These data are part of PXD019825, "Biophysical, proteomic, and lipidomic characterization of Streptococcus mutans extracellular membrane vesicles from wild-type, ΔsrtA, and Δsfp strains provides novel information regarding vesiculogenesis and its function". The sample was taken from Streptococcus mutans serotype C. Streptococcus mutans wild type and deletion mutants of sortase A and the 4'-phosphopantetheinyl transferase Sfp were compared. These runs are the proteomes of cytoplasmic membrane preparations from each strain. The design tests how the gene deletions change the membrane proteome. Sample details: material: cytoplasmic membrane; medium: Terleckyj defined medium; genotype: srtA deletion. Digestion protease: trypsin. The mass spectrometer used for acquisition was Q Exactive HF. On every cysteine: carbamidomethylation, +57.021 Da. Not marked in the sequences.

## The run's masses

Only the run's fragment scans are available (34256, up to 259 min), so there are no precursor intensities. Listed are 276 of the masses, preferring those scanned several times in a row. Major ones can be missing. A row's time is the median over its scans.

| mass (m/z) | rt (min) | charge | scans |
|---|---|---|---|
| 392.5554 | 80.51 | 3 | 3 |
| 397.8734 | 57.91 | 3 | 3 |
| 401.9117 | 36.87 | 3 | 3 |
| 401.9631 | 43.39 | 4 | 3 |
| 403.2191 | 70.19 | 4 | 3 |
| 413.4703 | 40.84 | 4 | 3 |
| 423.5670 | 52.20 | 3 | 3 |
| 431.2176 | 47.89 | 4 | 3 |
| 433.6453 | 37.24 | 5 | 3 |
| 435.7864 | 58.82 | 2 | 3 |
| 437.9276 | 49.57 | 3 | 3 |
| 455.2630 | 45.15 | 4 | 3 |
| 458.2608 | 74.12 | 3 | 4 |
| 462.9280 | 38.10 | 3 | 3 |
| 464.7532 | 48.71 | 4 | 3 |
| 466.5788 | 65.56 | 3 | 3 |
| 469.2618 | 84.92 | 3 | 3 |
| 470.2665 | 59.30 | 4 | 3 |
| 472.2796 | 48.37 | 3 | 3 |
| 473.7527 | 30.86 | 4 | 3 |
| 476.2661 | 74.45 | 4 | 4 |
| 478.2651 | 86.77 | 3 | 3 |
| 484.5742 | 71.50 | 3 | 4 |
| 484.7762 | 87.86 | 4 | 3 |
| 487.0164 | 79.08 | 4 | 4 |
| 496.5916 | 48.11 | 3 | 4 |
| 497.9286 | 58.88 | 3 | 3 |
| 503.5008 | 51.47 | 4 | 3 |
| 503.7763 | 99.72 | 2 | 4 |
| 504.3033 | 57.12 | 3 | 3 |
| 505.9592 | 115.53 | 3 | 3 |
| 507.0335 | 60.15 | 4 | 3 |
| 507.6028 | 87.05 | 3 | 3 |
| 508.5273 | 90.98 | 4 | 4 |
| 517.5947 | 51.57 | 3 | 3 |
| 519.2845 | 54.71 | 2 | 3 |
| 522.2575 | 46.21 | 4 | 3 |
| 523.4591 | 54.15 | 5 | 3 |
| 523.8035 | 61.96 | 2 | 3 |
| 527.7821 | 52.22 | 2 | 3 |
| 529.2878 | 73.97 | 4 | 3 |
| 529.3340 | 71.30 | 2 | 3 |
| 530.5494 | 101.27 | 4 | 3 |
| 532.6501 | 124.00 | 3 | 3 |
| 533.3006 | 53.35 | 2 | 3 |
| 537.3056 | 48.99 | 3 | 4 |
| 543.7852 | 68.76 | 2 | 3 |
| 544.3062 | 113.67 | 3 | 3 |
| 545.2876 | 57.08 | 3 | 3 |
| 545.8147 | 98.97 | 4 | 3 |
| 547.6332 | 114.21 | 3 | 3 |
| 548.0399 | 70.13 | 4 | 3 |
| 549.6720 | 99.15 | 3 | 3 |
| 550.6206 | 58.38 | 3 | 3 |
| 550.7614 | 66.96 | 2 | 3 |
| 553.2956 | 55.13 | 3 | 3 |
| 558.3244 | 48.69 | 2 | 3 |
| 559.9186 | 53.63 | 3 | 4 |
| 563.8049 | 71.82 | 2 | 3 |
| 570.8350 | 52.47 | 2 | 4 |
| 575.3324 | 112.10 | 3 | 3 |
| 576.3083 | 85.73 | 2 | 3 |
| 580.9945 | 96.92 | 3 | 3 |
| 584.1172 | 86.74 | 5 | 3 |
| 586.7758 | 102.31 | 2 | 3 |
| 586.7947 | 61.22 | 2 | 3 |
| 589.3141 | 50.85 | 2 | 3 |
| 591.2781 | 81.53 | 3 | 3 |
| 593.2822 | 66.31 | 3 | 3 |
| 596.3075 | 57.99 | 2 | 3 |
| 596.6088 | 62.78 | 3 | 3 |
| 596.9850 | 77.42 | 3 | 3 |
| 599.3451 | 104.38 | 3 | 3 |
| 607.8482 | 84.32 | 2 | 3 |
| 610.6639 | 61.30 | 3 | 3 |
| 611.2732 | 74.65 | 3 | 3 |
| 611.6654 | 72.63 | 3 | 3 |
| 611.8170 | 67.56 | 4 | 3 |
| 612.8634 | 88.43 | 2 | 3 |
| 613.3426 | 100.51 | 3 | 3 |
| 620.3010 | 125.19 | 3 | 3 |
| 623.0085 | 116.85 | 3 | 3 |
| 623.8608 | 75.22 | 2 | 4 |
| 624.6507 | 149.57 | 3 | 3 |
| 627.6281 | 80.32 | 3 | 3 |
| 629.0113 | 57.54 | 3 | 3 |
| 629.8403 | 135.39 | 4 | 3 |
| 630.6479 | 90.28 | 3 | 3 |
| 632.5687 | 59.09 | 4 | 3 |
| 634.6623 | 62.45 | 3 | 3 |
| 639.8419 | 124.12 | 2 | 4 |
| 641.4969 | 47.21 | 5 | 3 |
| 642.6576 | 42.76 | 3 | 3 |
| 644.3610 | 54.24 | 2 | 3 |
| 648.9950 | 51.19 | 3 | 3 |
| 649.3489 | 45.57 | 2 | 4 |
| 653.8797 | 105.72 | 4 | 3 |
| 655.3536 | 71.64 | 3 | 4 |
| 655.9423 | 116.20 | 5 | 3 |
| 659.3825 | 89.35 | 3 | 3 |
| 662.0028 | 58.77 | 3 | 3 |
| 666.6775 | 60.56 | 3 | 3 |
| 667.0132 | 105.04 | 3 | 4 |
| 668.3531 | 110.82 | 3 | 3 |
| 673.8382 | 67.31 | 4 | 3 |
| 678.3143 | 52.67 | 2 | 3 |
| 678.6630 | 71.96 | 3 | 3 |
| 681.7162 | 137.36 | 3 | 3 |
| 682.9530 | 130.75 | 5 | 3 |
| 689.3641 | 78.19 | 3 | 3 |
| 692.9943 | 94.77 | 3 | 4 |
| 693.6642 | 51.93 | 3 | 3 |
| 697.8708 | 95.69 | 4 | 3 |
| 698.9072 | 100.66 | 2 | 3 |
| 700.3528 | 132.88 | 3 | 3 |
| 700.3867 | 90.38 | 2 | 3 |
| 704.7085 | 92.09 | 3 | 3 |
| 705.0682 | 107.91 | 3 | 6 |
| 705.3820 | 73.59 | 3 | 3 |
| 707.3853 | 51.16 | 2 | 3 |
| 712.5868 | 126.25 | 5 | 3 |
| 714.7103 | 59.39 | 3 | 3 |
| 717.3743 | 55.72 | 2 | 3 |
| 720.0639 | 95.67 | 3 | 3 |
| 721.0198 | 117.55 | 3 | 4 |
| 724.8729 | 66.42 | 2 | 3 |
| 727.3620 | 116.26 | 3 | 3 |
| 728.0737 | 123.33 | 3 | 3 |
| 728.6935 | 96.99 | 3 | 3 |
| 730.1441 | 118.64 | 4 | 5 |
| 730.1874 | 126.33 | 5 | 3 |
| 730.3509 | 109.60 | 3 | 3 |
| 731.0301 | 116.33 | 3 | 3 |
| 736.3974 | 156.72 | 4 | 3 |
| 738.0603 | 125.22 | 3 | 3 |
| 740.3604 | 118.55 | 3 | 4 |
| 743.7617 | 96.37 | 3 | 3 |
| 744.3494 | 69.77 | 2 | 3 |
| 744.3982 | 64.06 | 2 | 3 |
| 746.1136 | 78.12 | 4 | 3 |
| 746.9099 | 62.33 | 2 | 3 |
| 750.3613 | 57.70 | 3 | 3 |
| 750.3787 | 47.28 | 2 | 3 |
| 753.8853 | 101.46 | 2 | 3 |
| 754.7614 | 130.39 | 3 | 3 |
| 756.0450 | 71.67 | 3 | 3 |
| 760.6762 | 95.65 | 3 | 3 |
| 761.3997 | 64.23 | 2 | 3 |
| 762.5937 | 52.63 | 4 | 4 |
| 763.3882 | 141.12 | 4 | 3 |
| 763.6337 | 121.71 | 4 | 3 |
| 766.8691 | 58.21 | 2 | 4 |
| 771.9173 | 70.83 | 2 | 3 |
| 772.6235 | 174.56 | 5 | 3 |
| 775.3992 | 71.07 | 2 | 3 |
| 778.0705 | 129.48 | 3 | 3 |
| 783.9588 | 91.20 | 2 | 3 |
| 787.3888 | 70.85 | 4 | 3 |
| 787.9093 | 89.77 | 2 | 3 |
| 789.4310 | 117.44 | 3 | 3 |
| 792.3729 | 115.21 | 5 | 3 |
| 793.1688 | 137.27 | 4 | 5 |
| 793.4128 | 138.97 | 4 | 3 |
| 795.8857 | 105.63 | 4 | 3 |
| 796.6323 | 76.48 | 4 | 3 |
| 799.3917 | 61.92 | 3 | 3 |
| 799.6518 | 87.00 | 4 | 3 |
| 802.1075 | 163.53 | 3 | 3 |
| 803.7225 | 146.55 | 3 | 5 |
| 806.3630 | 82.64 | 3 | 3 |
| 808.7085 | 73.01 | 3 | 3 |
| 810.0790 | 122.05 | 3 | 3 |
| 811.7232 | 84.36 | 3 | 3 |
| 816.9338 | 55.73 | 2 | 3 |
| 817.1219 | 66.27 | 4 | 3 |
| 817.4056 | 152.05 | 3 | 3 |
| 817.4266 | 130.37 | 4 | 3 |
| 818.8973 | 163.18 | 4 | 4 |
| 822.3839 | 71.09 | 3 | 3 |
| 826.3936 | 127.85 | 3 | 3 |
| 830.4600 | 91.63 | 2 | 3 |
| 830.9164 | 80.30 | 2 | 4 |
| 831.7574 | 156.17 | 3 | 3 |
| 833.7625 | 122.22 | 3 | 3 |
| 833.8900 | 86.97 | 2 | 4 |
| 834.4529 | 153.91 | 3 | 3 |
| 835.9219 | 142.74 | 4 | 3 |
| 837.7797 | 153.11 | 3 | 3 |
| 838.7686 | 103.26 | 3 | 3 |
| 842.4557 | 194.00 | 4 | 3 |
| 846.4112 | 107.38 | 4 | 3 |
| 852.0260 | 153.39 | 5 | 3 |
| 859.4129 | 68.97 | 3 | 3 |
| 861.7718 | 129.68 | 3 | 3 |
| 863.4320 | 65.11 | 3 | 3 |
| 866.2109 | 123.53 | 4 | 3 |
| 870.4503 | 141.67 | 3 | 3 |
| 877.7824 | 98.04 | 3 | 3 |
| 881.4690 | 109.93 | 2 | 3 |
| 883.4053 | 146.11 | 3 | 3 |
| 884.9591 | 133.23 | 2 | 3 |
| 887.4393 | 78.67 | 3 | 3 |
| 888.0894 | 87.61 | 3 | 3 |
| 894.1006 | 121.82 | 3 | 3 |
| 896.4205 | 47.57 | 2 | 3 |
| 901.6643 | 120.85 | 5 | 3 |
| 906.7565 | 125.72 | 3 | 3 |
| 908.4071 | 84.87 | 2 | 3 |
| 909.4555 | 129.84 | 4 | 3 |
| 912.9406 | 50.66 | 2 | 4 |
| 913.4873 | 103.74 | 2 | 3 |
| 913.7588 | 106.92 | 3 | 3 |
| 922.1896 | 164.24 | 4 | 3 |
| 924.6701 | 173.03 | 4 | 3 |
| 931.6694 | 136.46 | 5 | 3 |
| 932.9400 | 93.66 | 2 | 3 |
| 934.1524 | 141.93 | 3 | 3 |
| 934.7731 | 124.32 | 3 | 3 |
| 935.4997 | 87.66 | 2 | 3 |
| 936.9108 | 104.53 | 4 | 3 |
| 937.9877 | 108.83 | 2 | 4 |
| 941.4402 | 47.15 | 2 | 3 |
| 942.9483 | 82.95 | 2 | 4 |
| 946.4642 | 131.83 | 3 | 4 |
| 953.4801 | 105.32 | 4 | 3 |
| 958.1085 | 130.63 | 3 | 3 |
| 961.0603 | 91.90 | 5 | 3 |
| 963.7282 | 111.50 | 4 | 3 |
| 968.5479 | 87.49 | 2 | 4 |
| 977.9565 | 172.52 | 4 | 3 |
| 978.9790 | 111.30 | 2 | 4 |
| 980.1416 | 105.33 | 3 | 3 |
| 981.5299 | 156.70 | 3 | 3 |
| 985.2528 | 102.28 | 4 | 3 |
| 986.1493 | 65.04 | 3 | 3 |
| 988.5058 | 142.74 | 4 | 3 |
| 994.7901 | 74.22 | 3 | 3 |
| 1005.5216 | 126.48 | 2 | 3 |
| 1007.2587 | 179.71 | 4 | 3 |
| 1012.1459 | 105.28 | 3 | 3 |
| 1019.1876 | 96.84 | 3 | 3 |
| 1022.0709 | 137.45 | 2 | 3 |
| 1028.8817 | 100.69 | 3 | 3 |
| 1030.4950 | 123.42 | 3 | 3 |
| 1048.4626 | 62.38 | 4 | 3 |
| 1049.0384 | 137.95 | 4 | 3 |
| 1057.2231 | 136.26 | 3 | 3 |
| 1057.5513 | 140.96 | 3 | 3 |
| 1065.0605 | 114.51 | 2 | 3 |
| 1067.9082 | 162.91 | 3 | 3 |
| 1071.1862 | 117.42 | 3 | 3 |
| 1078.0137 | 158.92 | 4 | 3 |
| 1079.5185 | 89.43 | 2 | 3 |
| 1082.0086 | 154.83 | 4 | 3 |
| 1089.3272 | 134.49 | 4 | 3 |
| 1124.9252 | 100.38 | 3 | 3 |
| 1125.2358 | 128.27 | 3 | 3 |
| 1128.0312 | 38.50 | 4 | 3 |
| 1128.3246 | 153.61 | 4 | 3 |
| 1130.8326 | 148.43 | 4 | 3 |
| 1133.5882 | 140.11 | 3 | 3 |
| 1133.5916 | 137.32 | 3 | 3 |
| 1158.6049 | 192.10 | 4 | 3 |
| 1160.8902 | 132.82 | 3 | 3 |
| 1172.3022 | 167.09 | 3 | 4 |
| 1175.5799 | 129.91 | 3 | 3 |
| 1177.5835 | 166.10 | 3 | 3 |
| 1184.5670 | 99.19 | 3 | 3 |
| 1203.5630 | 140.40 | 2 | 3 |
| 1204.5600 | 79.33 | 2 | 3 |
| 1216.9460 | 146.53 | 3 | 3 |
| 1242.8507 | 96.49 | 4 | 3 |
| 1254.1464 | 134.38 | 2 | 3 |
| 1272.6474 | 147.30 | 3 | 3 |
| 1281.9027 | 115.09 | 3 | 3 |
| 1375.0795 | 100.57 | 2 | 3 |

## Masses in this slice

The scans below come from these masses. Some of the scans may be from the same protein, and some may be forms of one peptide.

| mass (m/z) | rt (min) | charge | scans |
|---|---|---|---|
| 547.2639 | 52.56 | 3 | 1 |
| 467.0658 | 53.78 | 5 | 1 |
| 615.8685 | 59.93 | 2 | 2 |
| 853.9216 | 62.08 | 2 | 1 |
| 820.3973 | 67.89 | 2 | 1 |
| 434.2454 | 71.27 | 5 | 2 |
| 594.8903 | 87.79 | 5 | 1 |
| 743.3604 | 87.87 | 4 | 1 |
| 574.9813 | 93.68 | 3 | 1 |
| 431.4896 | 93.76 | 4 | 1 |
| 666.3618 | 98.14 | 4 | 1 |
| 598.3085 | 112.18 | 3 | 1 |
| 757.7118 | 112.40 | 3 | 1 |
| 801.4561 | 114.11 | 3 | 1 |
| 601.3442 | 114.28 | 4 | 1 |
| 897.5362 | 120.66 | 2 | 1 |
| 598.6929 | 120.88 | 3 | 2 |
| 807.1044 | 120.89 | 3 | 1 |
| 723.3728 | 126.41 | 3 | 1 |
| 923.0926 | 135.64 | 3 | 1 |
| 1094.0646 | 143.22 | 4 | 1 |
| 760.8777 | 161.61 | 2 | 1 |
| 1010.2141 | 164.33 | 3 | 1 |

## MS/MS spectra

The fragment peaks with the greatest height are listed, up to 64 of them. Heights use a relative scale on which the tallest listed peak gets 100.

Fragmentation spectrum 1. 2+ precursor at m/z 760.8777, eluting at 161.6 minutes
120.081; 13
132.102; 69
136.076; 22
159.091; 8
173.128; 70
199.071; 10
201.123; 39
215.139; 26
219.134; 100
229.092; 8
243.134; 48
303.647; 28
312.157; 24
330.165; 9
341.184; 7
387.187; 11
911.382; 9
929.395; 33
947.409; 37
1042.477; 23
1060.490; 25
Matches: {"TGLDTSWDAILESL": 0.90}
Protein: Probable GTP-binding protein EngB (engB, Q8DUH9)
Interpreted peaks: 132.102 -> y1; 159.091 -> imm W; 201.123 -> y2-H2O; 215.139 -> int(LE-CO); 219.134 -> y2; 243.134 -> int(LE); 330.165 -> y3-H2O; 387.187 -> b4; 929.395 -> b9-H2O; 947.409 -> b9; 1042.477 -> b10-H2O; 1060.490 -> b10

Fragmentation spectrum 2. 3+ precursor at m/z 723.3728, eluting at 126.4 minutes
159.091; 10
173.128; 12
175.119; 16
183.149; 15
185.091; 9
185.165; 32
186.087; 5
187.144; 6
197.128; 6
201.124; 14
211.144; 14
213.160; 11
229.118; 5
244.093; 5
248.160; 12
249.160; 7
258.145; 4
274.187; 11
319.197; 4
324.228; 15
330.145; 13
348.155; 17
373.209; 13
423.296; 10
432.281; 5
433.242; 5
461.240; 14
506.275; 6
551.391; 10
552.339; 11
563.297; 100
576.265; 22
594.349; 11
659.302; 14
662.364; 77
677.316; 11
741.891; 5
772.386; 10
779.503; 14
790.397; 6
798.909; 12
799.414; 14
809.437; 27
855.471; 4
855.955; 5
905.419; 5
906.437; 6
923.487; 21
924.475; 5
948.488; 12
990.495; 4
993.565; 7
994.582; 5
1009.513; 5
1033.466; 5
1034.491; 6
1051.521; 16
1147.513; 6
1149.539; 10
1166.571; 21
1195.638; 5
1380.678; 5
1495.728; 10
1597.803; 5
Matches: {"VLPSYIDTIDQNFVGSLMR": 0.99}
Protein: UPF0298 protein SMU_1670c (SMU_1670c, Q8DST9)
Interpreted peaks: 173.128 -> int(SL-CO); 175.119 -> y1; 183.149 -> int(LP-CO); 185.091 -> int(PS); 185.165 -> a2; 201.124 -> int(SL); 211.144 -> int(LP); 213.160 -> b2; 229.118 -> int(ID); 244.093 -> int(DQ); 258.145 -> int(GSL); 330.145 -> int(PSY-H2O); 348.155 -> int(PSY); 461.240 -> int(LPSY); 506.275 -> y4; 563.297 -> y5; 576.265 -> int(PSYID); 662.364 -> y6; 677.316 -> int(PSYIDT); 809.437 -> y7; 906.437 -> y8-NH3; 923.487 -> y8; 1034.491 -> y9-NH3; 1051.521 -> y9; 1149.539 -> y10-NH3; 1166.571 -> y10; 1380.678 -> y12; 1495.728 -> y13
Probable co-eluting peptide: KVPIIVELTGQINSSLSDIRYELATK/4 at m/z 722.66, with 248.160 -> y2; 319.197 -> y3; 432.281 -> y4; 551.391 -> b5; 779.503 -> b7; 1195.638 -> y10

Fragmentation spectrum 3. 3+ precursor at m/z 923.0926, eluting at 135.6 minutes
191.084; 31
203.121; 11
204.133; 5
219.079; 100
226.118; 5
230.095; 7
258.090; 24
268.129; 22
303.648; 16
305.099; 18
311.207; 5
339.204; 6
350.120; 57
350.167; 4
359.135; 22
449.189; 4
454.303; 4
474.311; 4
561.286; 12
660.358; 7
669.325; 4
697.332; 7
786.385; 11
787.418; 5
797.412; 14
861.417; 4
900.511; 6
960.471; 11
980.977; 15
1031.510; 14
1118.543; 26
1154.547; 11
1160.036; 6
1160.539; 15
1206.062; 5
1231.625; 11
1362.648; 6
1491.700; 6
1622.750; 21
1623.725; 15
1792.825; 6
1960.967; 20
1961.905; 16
Matches: {"SMMVPCTPAGIMEMLSAYHVDLEGK": 0.99}
Protein: Bifunctional protein FolD (folD, Q8DVC1)
Interpreted peaks: 191.084 -> a2; 204.133 -> y2; 219.079 -> b2; 226.118 -> int(PAG); 230.095 -> int(PC-CO); 258.090 -> int(PC); 339.204 -> int(PAGI); 350.120 -> b3; 359.135 -> int(PCT); 449.189 -> b4; 561.286 -> y5; 660.358 -> y6; 797.412 -> y7; 960.471 -> y8; 980.977 -> y18++; 1031.510 -> y9; 1118.543 -> y10; 1160.036 -> y21++; 1160.539 -> y21++ isotope; 1231.625 -> y11; 1362.648 -> y12; 1491.700 -> y13; 1622.750 -> y14; 1792.825 -> y16; 1960.967 -> y18

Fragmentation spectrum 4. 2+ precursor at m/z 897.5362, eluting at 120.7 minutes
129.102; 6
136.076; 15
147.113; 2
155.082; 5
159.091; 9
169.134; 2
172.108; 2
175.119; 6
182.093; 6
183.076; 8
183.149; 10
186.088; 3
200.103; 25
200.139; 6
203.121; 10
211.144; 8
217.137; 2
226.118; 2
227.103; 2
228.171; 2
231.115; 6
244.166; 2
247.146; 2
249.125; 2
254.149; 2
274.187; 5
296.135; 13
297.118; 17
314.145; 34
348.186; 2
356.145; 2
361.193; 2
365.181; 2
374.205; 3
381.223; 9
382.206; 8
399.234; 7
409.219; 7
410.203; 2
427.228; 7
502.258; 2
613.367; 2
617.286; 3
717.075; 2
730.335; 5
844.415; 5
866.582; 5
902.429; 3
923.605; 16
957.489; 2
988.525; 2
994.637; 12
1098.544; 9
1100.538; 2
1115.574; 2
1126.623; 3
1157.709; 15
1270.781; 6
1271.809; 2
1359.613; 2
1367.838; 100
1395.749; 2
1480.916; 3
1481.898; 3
Matches: {"QANIPIYAGPLALALIR": 0.99}
Protein: Ribonuclease J (rnj, A0AAX1K145)
Interpreted peaks: 136.076 -> imm Y; 155.082 -> int(GP); 172.108 -> a2; 175.119 -> y1; 182.093 -> b2-H2O; 183.076 -> b2-NH3; 183.149 -> int(IP-CO); 186.088 -> int(AN); 200.103 -> b2; 211.144 -> int(IP); 226.118 -> int(AGP); 296.135 -> b3-H2O; 297.118 -> b3-NH3; 314.145 -> b3; 374.205 -> int(PIY); 399.234 -> a4; 409.219 -> b4-H2O; 410.203 -> b4-NH3; 427.228 -> b4; 866.582 -> y8; 923.605 -> y9; 994.637 -> y10; 1157.709 -> y11; 1270.781 -> y12; 1367.838 -> y13; 1480.916 -> y14

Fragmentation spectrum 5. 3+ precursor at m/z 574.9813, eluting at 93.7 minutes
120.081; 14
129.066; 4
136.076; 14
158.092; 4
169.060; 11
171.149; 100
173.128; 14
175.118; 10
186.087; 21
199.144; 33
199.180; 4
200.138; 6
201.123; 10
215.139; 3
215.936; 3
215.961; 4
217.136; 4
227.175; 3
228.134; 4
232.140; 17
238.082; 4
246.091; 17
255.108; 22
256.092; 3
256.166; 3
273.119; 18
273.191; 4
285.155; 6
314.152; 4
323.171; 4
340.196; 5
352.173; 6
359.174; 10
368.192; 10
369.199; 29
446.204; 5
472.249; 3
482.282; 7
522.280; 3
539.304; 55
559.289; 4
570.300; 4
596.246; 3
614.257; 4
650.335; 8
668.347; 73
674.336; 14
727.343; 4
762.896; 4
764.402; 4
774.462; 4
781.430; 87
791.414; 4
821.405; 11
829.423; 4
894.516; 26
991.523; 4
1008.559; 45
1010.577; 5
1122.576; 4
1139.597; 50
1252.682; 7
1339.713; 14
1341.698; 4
Matches: {"VVGQSIMNIIEGIHGR": 0.99}
Protein: Ribonuclease J (rnj, A0AAX1K145)
Interpreted peaks: 158.092 -> y1-NH3; 171.149 -> a2; 173.128 -> int(SI-CO); 175.118 -> y1; 186.087 -> int(GQ); 199.144 -> b2; 199.180 -> int(II-CO); 200.138 -> int(NI-CO); 201.123 -> int(SI); 227.175 -> int(II); 228.134 -> int(NI); 232.140 -> y2; 246.091 -> int(MN); 255.108 -> int(GQS-H2O); 256.166 -> b3; 273.119 -> int(GQS); 285.155 -> int(VGQ); 352.173 -> y3-NH3; 359.174 -> int(IMN); 369.199 -> y3; 446.204 -> int(SIMN); 482.282 -> y4; 522.280 -> y5-NH3; 539.304 -> y5; 570.300 -> y10++; 650.335 -> y6-H2O; 668.347 -> y6; 762.896 -> y14++; 764.402 -> y7-NH3; 781.430 -> y7; 829.423 -> b8; 894.516 -> y8; 991.523 -> y9-NH3; 1008.559 -> y9; 1122.576 -> y10-NH3; 1139.597 -> y10; 1252.682 -> y11; 1339.713 -> y12

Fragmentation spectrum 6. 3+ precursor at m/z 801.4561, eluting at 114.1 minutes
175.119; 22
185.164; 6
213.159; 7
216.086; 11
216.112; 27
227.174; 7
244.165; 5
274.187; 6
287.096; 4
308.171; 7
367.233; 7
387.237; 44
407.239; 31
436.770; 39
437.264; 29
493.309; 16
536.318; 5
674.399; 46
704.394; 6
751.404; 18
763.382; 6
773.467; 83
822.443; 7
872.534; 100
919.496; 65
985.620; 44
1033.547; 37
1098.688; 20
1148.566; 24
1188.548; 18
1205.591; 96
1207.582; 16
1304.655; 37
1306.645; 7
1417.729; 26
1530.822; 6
Matches: {"HGLVPGLVVILVGDNPASQVYVR": 0.99}
Protein: Bifunctional protein FolD (folD, Q8DVC1)
Interpreted peaks: 175.119 -> y1; 185.164 -> int(LV-CO); 213.159 -> int(LV); 227.174 -> int(IL); 274.187 -> y2; 287.096 -> int(GDN); 308.171 -> b3; 367.233 -> int(GLVP); 387.237 -> b8++; 407.239 -> b4; 436.770 -> b9++; 493.309 -> b10++; 536.318 -> y4; 674.399 -> b7; 751.404 -> y6; 773.467 -> b8; 822.443 -> y7; 872.534 -> b9; 919.496 -> y8; 985.620 -> b10; 1033.547 -> y9; 1098.688 -> b11; 1148.566 -> y10; 1188.548 -> y11-NH3; 1205.591 -> y11; 1304.655 -> y12; 1417.729 -> y13; 1530.822 -> y14

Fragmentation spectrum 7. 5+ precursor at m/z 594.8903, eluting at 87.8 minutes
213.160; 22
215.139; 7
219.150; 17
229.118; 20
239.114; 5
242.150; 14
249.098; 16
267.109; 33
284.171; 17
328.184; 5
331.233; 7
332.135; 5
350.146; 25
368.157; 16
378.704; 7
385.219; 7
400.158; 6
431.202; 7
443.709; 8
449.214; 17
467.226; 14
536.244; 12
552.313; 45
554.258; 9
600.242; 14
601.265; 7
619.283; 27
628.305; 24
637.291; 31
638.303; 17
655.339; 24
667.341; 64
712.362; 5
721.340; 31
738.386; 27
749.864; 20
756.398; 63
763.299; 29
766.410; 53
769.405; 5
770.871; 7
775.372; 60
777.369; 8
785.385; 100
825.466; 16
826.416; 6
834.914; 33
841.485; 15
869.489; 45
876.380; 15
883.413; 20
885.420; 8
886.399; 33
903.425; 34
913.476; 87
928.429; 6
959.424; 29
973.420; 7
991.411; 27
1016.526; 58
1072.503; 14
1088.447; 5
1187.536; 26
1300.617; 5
Matches: {"EHTVSTLDLYAEHFDPVLQFNETHK": 0.99}
Protein: NAD(P)H-dependent oxidoreductase (IGS65_001545, A0AAX1K3W6)
Interpreted peaks: 239.114 -> a2; 249.098 -> b2-H2O; 267.109 -> b2; 284.171 -> y2; 350.146 -> b3-H2O; 368.157 -> b3; 385.219 -> y3; 443.709 -> y7-NH3++; 449.214 -> b4-H2O; 467.226 -> b4; 536.244 -> b5-H2O; 554.258 -> b5; 619.283 -> b16+++; 628.305 -> y5; 637.291 -> b6-H2O; 655.339 -> y11-H2O++; 775.372 -> y6; 883.413 -> b8; 885.420 -> y7-H2O; 886.399 -> y7-NH3; 903.425 -> y7; 928.429 -> b16++; 1016.526 -> y8
Probable co-eluting peptide: VRVNADTIFVDYLTR/3 at m/z 594.66, with 552.313 -> y4; 667.341 -> y5; 756.398 -> b7; 766.410 -> y6; 869.489 -> b8; 913.476 -> y7

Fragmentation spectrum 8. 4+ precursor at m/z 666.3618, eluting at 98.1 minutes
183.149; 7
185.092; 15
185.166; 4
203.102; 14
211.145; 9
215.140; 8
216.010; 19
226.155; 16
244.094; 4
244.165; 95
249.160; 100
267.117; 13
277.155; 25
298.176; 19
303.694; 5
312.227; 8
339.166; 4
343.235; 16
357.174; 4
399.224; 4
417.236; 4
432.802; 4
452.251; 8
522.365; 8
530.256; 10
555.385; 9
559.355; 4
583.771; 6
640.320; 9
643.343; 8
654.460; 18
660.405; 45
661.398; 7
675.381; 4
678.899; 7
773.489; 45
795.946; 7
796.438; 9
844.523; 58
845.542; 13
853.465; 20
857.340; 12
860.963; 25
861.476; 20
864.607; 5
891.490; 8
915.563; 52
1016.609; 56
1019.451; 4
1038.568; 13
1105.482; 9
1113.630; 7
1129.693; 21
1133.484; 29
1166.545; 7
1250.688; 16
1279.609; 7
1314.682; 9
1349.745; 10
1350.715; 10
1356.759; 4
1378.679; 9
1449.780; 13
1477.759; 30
Matches: no confident match

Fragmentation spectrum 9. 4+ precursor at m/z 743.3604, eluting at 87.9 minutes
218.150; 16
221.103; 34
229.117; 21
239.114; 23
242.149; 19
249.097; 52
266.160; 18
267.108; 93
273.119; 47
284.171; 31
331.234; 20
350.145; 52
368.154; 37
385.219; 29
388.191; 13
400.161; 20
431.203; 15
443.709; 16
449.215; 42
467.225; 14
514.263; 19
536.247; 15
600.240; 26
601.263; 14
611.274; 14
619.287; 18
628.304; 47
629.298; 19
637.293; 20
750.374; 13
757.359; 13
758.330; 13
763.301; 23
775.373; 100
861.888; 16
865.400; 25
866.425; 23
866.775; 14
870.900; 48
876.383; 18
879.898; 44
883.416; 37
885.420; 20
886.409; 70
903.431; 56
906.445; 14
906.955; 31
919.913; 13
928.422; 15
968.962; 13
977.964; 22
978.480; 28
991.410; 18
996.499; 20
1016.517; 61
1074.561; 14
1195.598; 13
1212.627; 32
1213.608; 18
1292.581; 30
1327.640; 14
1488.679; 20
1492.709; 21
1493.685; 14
Same neutral mass as scan 7, at another charge and at about the same time. Shared peaks include scan 7's b16++, b16+++, y2, y3, y5, y6, y7 and y8.
Matches: {"EHTVSTLDLYAEHFDPVLQFNETHK": 0.99}
Protein: NAD(P)H-dependent oxidoreductase (IGS65_001545, A0AAX1K3W6)
Interpreted peaks: 229.117 -> int(LD); 239.114 -> a2; 242.149 -> int(LQ); 249.097 -> b2-H2O; 266.160 -> y2-H2O; 267.108 -> b2; 284.171 -> y2; 350.145 -> b3-H2O; 368.154 -> b3; 385.219 -> y3; 388.191 -> y6++; 400.161 -> int(HFD); 443.709 -> y7-NH3++; 449.215 -> b4-H2O; 467.225 -> b4; 514.263 -> y4; 536.247 -> b5-H2O; 611.274 -> y5-NH3; 619.287 -> b16+++; 628.304 -> y5; 637.293 -> b6-H2O; 750.374 -> b7-H2O; 757.359 -> y6-H2O; 775.373 -> y6; 865.400 -> b8-H2O; 870.900 -> b15-H2O++; 879.898 -> b15++; 883.416 -> b8; 885.420 -> y7-H2O; 886.409 -> y7-NH3; 903.431 -> y7; 906.445 -> y15++; 928.422 -> b16++; 968.962 -> b17-H2O++; 977.964 -> b17++; 978.480 -> b9-H2O; 996.499 -> b9; 1016.517 -> y8; 1195.598 -> y10-NH3; 1212.627 -> y10

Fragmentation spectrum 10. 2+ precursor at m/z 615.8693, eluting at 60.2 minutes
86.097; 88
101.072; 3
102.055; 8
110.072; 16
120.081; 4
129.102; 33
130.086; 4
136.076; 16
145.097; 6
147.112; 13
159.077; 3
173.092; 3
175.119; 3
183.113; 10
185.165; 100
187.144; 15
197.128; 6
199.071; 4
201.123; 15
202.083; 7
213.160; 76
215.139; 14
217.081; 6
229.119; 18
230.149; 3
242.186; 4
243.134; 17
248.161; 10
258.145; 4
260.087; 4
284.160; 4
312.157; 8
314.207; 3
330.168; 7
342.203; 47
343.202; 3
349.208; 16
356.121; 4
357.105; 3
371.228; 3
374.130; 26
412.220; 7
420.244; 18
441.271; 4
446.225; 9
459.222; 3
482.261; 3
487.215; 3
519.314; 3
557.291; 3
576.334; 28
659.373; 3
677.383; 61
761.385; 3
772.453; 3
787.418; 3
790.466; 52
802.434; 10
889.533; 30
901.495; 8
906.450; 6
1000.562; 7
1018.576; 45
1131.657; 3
Matches: {"VLEVITGVATTK": 0.99}
Protein: Asp23/Gls24 family envelope stress response protein (IGS65_009225, A0AAX1K5B7)
Interpreted peaks: 86.097 -> imm L/I; 102.055 -> imm E; 129.102 -> y1-H2O; 130.086 -> y1-NH3; 145.097 -> int(AT-CO); 147.112 -> y1; 159.077 -> int(TG); 173.092 -> int(AT); 185.165 -> a2; 187.144 -> int(IT-CO); 197.128 -> int(IT-H2O); 201.123 -> int(EV-CO); 213.160 -> b2; 215.139 -> int(IT); 229.119 -> int(EV); 230.149 -> y2-H2O; 243.134 -> int(LE); 248.161 -> y2; 258.145 -> int(TGV); 314.207 -> a3; 342.203 -> b3; 349.208 -> y3; 371.228 -> int(VITG); 420.244 -> y4; 441.271 -> b4; 519.314 -> y5; 576.334 -> y6; 659.373 -> y7-H2O; 677.383 -> y7; 772.453 -> y8-H2O; 790.466 -> y8; 889.533 -> y9; 1000.562 -> y10-H2O; 1018.576 -> y10; 1131.657 -> y11

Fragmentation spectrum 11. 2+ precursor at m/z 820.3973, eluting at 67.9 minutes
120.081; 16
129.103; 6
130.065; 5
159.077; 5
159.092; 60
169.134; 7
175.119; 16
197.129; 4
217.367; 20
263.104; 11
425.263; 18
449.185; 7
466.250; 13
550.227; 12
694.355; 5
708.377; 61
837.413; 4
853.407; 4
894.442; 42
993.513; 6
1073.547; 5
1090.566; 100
Matches: {"FDWTPVGEPADIHR": 0.99}
Protein: Ribonuclease J (rnj, A0AAX1K145)
Interpreted peaks: 120.081 -> imm F; 159.092 -> imm W; 169.134 -> int(PV-CO); 175.119 -> y1; 197.129 -> int(PV); 263.104 -> b2; 425.263 -> y3; 449.185 -> b3; 550.227 -> b4; 708.377 -> y6; 837.413 -> y7; 894.442 -> y8; 993.513 -> y9; 1073.547 -> y10-NH3; 1090.566 -> y10

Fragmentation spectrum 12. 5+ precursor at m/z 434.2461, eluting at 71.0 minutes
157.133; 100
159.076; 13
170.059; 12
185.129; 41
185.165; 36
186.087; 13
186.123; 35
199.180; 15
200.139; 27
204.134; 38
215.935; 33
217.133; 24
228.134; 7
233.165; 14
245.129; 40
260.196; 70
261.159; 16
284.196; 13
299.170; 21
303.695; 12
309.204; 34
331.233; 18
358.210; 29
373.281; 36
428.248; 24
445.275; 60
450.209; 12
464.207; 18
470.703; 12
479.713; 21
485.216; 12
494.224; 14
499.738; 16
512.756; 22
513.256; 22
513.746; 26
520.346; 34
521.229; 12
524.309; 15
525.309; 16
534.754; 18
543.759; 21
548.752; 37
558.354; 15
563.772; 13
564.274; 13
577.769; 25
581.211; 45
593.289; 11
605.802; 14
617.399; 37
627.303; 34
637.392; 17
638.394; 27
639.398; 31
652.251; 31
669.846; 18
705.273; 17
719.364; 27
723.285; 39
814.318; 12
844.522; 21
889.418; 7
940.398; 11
Matches: {"ALVITHGHEDHIGGIPFLLK": 0.90}
Protein: Ribonuclease J (rnj, A0AAX1K145)
Interpreted peaks: 157.133 -> a2; 185.129 -> b2; 228.134 -> int(IGG); 260.196 -> y2; 284.196 -> b3; 309.204 -> y5++; 358.210 -> int(IPF); 373.281 -> y3; 520.346 -> y4; 605.802 -> b11++; 617.399 -> y5; 719.364 -> b14++; 844.522 -> y8

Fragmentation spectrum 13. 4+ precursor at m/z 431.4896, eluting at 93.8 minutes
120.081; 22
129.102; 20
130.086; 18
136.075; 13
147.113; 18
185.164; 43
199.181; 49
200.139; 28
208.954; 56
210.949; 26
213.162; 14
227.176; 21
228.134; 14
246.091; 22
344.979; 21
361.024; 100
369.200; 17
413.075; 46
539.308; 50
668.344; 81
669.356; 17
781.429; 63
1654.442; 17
Same neutral mass as scan 5, in a different charge state and at about the same time. Recurring here: that scan's y3, y5, y6 and y7.
Matches: {"VVGQSIMNIIEGIHGR": 0.90}
Protein: Ribonuclease J (rnj, A0AAX1K145)
Interpreted peaks: 369.200 -> y3; 539.308 -> y5; 668.344 -> y6; 781.429 -> y7

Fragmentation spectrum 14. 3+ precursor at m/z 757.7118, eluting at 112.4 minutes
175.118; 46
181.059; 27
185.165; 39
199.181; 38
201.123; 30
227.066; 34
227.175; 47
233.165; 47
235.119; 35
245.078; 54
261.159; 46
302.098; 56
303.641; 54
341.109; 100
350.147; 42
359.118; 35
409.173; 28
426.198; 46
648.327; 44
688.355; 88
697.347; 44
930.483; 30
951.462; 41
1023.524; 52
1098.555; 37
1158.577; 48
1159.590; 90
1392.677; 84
Matches: {"EDNIFIFPHDLLESPDLEK": 0.90}
Protein: McrBC 5-methylcytosine restriction system component (SMU_1484c, Q8DT82)
Interpreted peaks: 227.066 -> b2-H2O; 245.078 -> b2; 341.109 -> b3-H2O; 350.147 -> int(PHD); 359.118 -> b3; 648.327 -> y11++; 688.355 -> y6; 930.483 -> y8; 1158.577 -> y10; 1392.677 -> y12

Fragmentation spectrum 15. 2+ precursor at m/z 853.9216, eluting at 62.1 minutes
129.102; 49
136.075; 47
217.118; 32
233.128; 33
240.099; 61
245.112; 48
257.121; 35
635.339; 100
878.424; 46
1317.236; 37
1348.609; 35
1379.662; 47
Matches: {"QQAPYQINEPDLYK": 0.90}
Protein: phosphoserine phosphatase (serB, A0AAX1K3A9)
Interpreted peaks: 129.102 -> y1-H2O; 136.075 -> imm Y; 240.099 -> b2-NH3; 257.121 -> b2; 635.339 -> y5; 878.424 -> y7; 1379.662 -> y11

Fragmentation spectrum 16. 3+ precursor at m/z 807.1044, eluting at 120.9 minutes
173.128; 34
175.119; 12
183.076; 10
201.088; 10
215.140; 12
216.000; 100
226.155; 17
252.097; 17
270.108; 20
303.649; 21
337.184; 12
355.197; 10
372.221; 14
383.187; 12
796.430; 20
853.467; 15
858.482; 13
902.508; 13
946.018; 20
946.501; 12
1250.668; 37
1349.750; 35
Matches: {"EASIQSVNGAIVNALRPFLYEK": 0.90}
Protein: Ribonuclease J (rnj, A0AAX1K145)
Interpreted peaks: 183.076 -> b2-H2O; 201.088 -> b2; 270.108 -> b3-H2O; 383.187 -> b4-H2O; 796.430 -> y6; 902.508 -> y16++; 946.018 -> y17++; 1250.668 -> y10; 1349.750 -> y11

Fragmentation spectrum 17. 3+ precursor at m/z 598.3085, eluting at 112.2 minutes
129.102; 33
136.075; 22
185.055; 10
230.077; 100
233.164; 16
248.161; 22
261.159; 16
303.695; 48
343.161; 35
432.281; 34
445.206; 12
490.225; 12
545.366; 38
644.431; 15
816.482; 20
Matches: {"DNIFIMENGDVLALTK": 0.99}
Protein: Ribonuclease J (rnj, A0AAX1K145)
Interpreted peaks: 129.102 -> y1-H2O; 230.077 -> b2; 233.164 -> int(IF-CO); 248.161 -> y2; 261.159 -> int(IF); 343.161 -> b3; 432.281 -> y4; 490.225 -> b4; 545.366 -> y5; 644.431 -> y6; 816.482 -> y8

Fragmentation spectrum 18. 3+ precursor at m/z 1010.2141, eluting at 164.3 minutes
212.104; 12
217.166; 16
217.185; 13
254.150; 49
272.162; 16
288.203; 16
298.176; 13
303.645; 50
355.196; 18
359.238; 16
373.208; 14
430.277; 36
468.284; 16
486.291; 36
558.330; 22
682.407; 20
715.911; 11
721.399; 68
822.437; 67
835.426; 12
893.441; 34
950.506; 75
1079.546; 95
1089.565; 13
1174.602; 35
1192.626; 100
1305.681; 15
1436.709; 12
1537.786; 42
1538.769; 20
Matches: {"ASLITPVPGGVGPMTITMLLEQTYQAALR": 0.85, "none of these": 0.15}
Protein: Bifunctional protein FolD (folD, Q8DVC1)
Interpreted peaks: 212.104 -> int(PGG); 254.150 -> b3-H2O; 272.162 -> b3; 288.203 -> y2; 298.176 -> int(TPV); 359.238 -> y3; 430.277 -> y4; 468.284 -> b5-H2O; 486.291 -> b5; 558.330 -> y5; 682.407 -> b7; 721.399 -> y6; 822.437 -> y7; 950.506 -> y8; 1079.546 -> y9; 1174.602 -> y10-H2O; 1192.626 -> y10; 1537.786 -> y13

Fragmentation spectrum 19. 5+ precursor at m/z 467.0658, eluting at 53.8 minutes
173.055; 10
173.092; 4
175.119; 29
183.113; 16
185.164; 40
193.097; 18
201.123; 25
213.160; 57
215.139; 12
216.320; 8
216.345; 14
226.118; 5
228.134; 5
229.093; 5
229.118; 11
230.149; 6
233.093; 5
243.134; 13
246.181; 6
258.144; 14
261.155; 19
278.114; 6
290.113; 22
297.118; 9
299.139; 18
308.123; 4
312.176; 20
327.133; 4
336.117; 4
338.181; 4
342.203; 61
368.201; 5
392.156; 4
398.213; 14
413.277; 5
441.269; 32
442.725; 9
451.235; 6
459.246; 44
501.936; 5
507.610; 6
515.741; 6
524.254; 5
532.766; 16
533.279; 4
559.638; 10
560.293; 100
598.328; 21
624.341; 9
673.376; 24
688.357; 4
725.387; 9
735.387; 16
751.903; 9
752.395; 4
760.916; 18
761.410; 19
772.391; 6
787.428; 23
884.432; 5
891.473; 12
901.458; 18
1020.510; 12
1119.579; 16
Against scan 10, the neutral mass is about 1100.57 Da heavier. The peaks in common include that scan's b2, b3 and b4.
Matches: {"VLEVITGVATTKVEGVHSLHNK": 0.99}
Protein: Asp23/Gls24 family envelope stress response protein (IGS65_009225, A0AAX1K5B7)
Interpreted peaks: 173.092 -> int(AT); 183.113 -> int(SL-H2O); 185.164 -> a2; 201.123 -> int(SL); 213.160 -> b2; 215.139 -> int(IT); 228.134 -> int(GVA); 229.118 -> int(EV); 230.149 -> int(TK); 243.134 -> int(LE); 258.144 -> int(TGV); 261.155 -> y2; 338.181 -> int(HSL); 342.203 -> b3; 368.201 -> y6++; 398.213 -> y3; 413.277 -> a4; 441.269 -> b4; 507.610 -> y14+++; 559.638 -> y16+++; 560.293 -> y10++; 598.328 -> y5; 624.341 -> y11++; 725.387 -> y13++; 735.387 -> y6; 751.903 -> y14-H2O++; 752.395 -> y14-NH3++; 760.916 -> y14++; 891.473 -> y8; 1020.510 -> y9; 1119.579 -> y10

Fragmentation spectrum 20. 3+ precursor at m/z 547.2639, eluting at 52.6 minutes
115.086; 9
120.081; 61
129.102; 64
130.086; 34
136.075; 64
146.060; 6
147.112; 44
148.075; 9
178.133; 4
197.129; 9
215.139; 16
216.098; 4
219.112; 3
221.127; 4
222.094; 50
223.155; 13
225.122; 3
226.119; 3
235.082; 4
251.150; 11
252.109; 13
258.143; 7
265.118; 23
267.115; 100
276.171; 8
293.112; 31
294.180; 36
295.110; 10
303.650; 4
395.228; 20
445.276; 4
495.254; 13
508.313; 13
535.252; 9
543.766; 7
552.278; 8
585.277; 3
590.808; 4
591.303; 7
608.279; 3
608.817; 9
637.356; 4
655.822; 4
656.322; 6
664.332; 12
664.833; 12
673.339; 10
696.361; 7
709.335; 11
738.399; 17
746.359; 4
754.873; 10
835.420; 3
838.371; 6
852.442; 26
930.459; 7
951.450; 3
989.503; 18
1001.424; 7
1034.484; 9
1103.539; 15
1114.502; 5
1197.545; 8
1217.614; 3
Matches: {"MYEINHNTELTFK": 0.99}
Protein: Ribonuclease J (rnj, A0AAX1K145)
Interpreted peaks: 120.081 -> imm F; 129.102 -> y1-H2O; 130.086 -> y1-NH3; 136.075 -> imm Y; 147.112 -> y1; 197.129 -> int(LT-H2O); 215.139 -> int(LT); 216.098 -> int(NT); 252.109 -> int(NH); 265.118 -> int(YE-CO); 267.115 -> a2; 276.171 -> y2-H2O; 293.112 -> int(YE); 294.180 -> y2; 295.110 -> b2; 395.228 -> y3; 495.254 -> y8++; 508.313 -> y4; 543.766 -> y9-NH3++; 552.278 -> y9++; 608.817 -> y10++; 637.356 -> y5; 664.332 -> y11-H2O++; 664.833 -> y11-NH3++; 673.339 -> y11++; 738.399 -> y6; 746.359 -> y12-NH3++; 754.873 -> y12++; 835.420 -> y7-NH3; 852.442 -> y7; 989.503 -> y8; 1103.539 -> y9

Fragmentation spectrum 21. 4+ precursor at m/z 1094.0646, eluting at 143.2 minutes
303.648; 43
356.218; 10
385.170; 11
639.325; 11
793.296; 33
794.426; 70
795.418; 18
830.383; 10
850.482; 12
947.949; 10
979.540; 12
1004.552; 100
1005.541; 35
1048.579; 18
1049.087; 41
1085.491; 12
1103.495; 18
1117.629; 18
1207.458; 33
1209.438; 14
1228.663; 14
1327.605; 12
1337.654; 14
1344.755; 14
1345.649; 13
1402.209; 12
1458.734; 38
Matches: {"LSDSISEEELIEIIEGYNQDPSFHGILVQLPLPAHINDK": 0.60, "none of these": 0.40}
Protein: Bifunctional protein FolD (folD, Q8DVC1), if the peptide is right
Interpreted peaks: 356.218 -> int(ELI); 385.170 -> b4-H2O; 639.325 -> int(PSFHGI); 794.426 -> y7; 1004.552 -> y9; 1048.579 -> y19++; 1049.087 -> y19++ isotope; 1085.491 -> b10-H2O; 1103.495 -> b10; 1117.629 -> y10; 1228.663 -> y11-NH3; 1327.605 -> b12-H2O; 1344.755 -> y12; 1345.649 -> b12; 1458.734 -> b13

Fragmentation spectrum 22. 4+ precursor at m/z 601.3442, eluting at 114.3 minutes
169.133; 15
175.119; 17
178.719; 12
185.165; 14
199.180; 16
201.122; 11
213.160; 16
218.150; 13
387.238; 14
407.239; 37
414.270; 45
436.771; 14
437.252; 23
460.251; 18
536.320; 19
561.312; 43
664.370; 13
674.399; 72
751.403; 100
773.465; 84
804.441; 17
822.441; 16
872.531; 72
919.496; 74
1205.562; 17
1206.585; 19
The same neutral mass as scan 6, at another charge and at about the same time. Shared peaks include scan 6's b8++, b9, b9++, y1, y4, y6, y7 and y8.
Matches: {"HGLVPGLVVILVGDNPASQVYVR": 0.99}
Protein: Bifunctional protein FolD (folD, Q8DVC1)
Interpreted peaks: 175.119 -> y1; 185.165 -> int(LV-CO); 213.160 -> int(LV); 387.238 -> b8++; 407.239 -> b4; 436.771 -> b9++; 437.252 -> y3; 460.251 -> y8++; 536.320 -> y4; 561.312 -> b6; 664.370 -> y5; 674.399 -> b7; 751.403 -> y6; 773.465 -> b8; 804.441 -> y7-H2O; 822.441 -> y7; 872.531 -> b9; 919.496 -> y8

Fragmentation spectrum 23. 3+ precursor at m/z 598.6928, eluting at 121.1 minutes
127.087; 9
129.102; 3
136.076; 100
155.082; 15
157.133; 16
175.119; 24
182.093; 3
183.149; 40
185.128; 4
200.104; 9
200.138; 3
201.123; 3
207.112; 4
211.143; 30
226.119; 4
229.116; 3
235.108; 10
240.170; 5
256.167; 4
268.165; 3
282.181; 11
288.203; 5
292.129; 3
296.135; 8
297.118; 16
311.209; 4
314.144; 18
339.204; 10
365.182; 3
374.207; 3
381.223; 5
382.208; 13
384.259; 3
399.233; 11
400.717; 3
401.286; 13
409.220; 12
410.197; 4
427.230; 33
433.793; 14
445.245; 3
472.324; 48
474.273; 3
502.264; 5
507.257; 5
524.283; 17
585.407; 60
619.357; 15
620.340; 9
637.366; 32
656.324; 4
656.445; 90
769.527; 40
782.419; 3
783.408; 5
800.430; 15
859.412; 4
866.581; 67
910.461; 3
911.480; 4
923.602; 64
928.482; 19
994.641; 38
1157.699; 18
Same neutral mass as scan 4, at another charge and at about the same time. Recurring here: that scan's b2, b3, b4, y1, y8, y9, y10 and y11.
Matches: {"QANIPIYAGPLALALIR": 0.99}
Protein: Ribonuclease J (rnj, A0AAX1K145)
Interpreted peaks: 127.087 -> int(GP-CO); 136.076 -> imm Y; 155.082 -> int(GP); 157.133 -> int(LA-CO); 175.119 -> y1; 182.093 -> b2-H2O; 183.149 -> int(IP-CO); 185.128 -> int(LA); 200.104 -> b2; 207.112 -> int(YA-CO); 211.143 -> int(IP); 226.119 -> int(AGP); 235.108 -> int(YA); 256.167 -> int(ALA); 268.165 -> int(GPL); 282.181 -> int(PLA); 288.203 -> y2; 292.129 -> int(YAG); 296.135 -> b3-H2O; 297.118 -> b3-NH3; 314.144 -> b3; 339.204 -> int(AGPL); 374.207 -> int(PIY); 384.259 -> y3-NH3; 399.233 -> a4; 401.286 -> y3; 409.220 -> b4-H2O; 427.230 -> b4; 433.793 -> y8++; 445.245 -> int(PIYA); 472.324 -> y4; 502.264 -> int(PIYAG); 507.257 -> b5-NH3; 524.283 -> b5; 585.407 -> y5; 619.357 -> b6-H2O; 620.340 -> b6-NH3; 637.366 -> b6; 656.445 -> y6; 769.527 -> y7; 782.419 -> b7-H2O; 783.408 -> b7-NH3; 800.430 -> b7; 866.581 -> y8; 923.602 -> y9; 928.482 -> b9; 994.641 -> y10; 1157.699 -> y11

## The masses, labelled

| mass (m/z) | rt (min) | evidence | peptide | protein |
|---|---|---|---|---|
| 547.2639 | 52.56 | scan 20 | MYEINHNTELTFK | rnj |
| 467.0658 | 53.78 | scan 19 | VLEVITGVATTKVEGVHSLHNK | Asp23/Gls24 family envelope stress response protein (A0AAX1K5B7) |
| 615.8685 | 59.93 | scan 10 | VLEVITGVATTK | Asp23/Gls24 family envelope stress response protein (A0AAX1K5B7) |
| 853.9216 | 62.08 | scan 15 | QQAPYQINEPDLYK | serB |
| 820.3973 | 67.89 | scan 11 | FDWTPVGEPADIHR | rnj |
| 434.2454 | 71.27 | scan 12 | ALVITHGHEDHIGGIPFLLK | rnj |
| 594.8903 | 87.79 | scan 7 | EHTVSTLDLYAEHFDPVLQFNETHK | NAD(P)H-dependent oxidoreductase (A0AAX1K3W6) |
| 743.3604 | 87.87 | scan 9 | EHTVSTLDLYAEHFDPVLQFNETHK | NAD(P)H-dependent oxidoreductase (A0AAX1K3W6) |
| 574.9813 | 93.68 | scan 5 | VVGQSIMNIIEGIHGR | rnj |
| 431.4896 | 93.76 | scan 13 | VVGQSIMNIIEGIHGR | rnj |
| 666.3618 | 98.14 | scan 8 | unlabelled | - |
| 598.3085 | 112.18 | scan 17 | DNIFIMENGDVLALTK | rnj |
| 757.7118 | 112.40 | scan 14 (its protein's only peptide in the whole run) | EDNIFIFPHDLLESPDLEK | McrBC 5-methylcytosine restriction system component (Q8DT82) (rests on one peptide) |
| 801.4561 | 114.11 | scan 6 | HGLVPGLVVILVGDNPASQVYVR | folD |
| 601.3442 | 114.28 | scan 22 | HGLVPGLVVILVGDNPASQVYVR | folD |
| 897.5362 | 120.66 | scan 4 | QANIPIYAGPLALALIR | rnj |
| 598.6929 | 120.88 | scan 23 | QANIPIYAGPLALALIR | rnj |
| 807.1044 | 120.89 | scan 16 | EASIQSVNGAIVNALRPFLYEK | rnj |
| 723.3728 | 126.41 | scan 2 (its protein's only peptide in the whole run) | VLPSYIDTIDQNFVGSLMR | SMU_1670c (rests on one peptide) |
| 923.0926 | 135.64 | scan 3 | SMMVPCTPAGIMEMLSAYHVDLEGK | folD |
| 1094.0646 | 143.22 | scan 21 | LSDSISEEELIEIIEGYNQDPSFHGILVQLPLPAHINDK (uncertain) | folD, if the peptide is right |
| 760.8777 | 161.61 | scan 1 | TGLDTSWDAILESL | engB |
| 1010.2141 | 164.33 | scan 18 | ASLITPVPGGVGPMTITMLLEQTYQAALR | folD |

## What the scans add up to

- Scans 3, 6, 18 and 22: 3 peptides of Bifunctional protein FolD (folD, Q8DVC1). These scans cover residues 29-51, 135-159 and 252-280 of its 284 residues. Scan 21 may belong here too.
- Scans 4, 5, 11, 12, 13, 16, 17, 20 and 23: 7 peptides of Ribonuclease J (rnj, A0AAX1K145). These scans cover residues 71-107, 121-133, 169-182, 212-227, 413-428 and 522-543 of its 560 residues.
- Scans 10 and 19: 2 peptides of Asp23/Gls24 family envelope stress response protein (IGS65_009225, A0AAX1K5B7). These scans cover residues 15-36 of its 129 residues.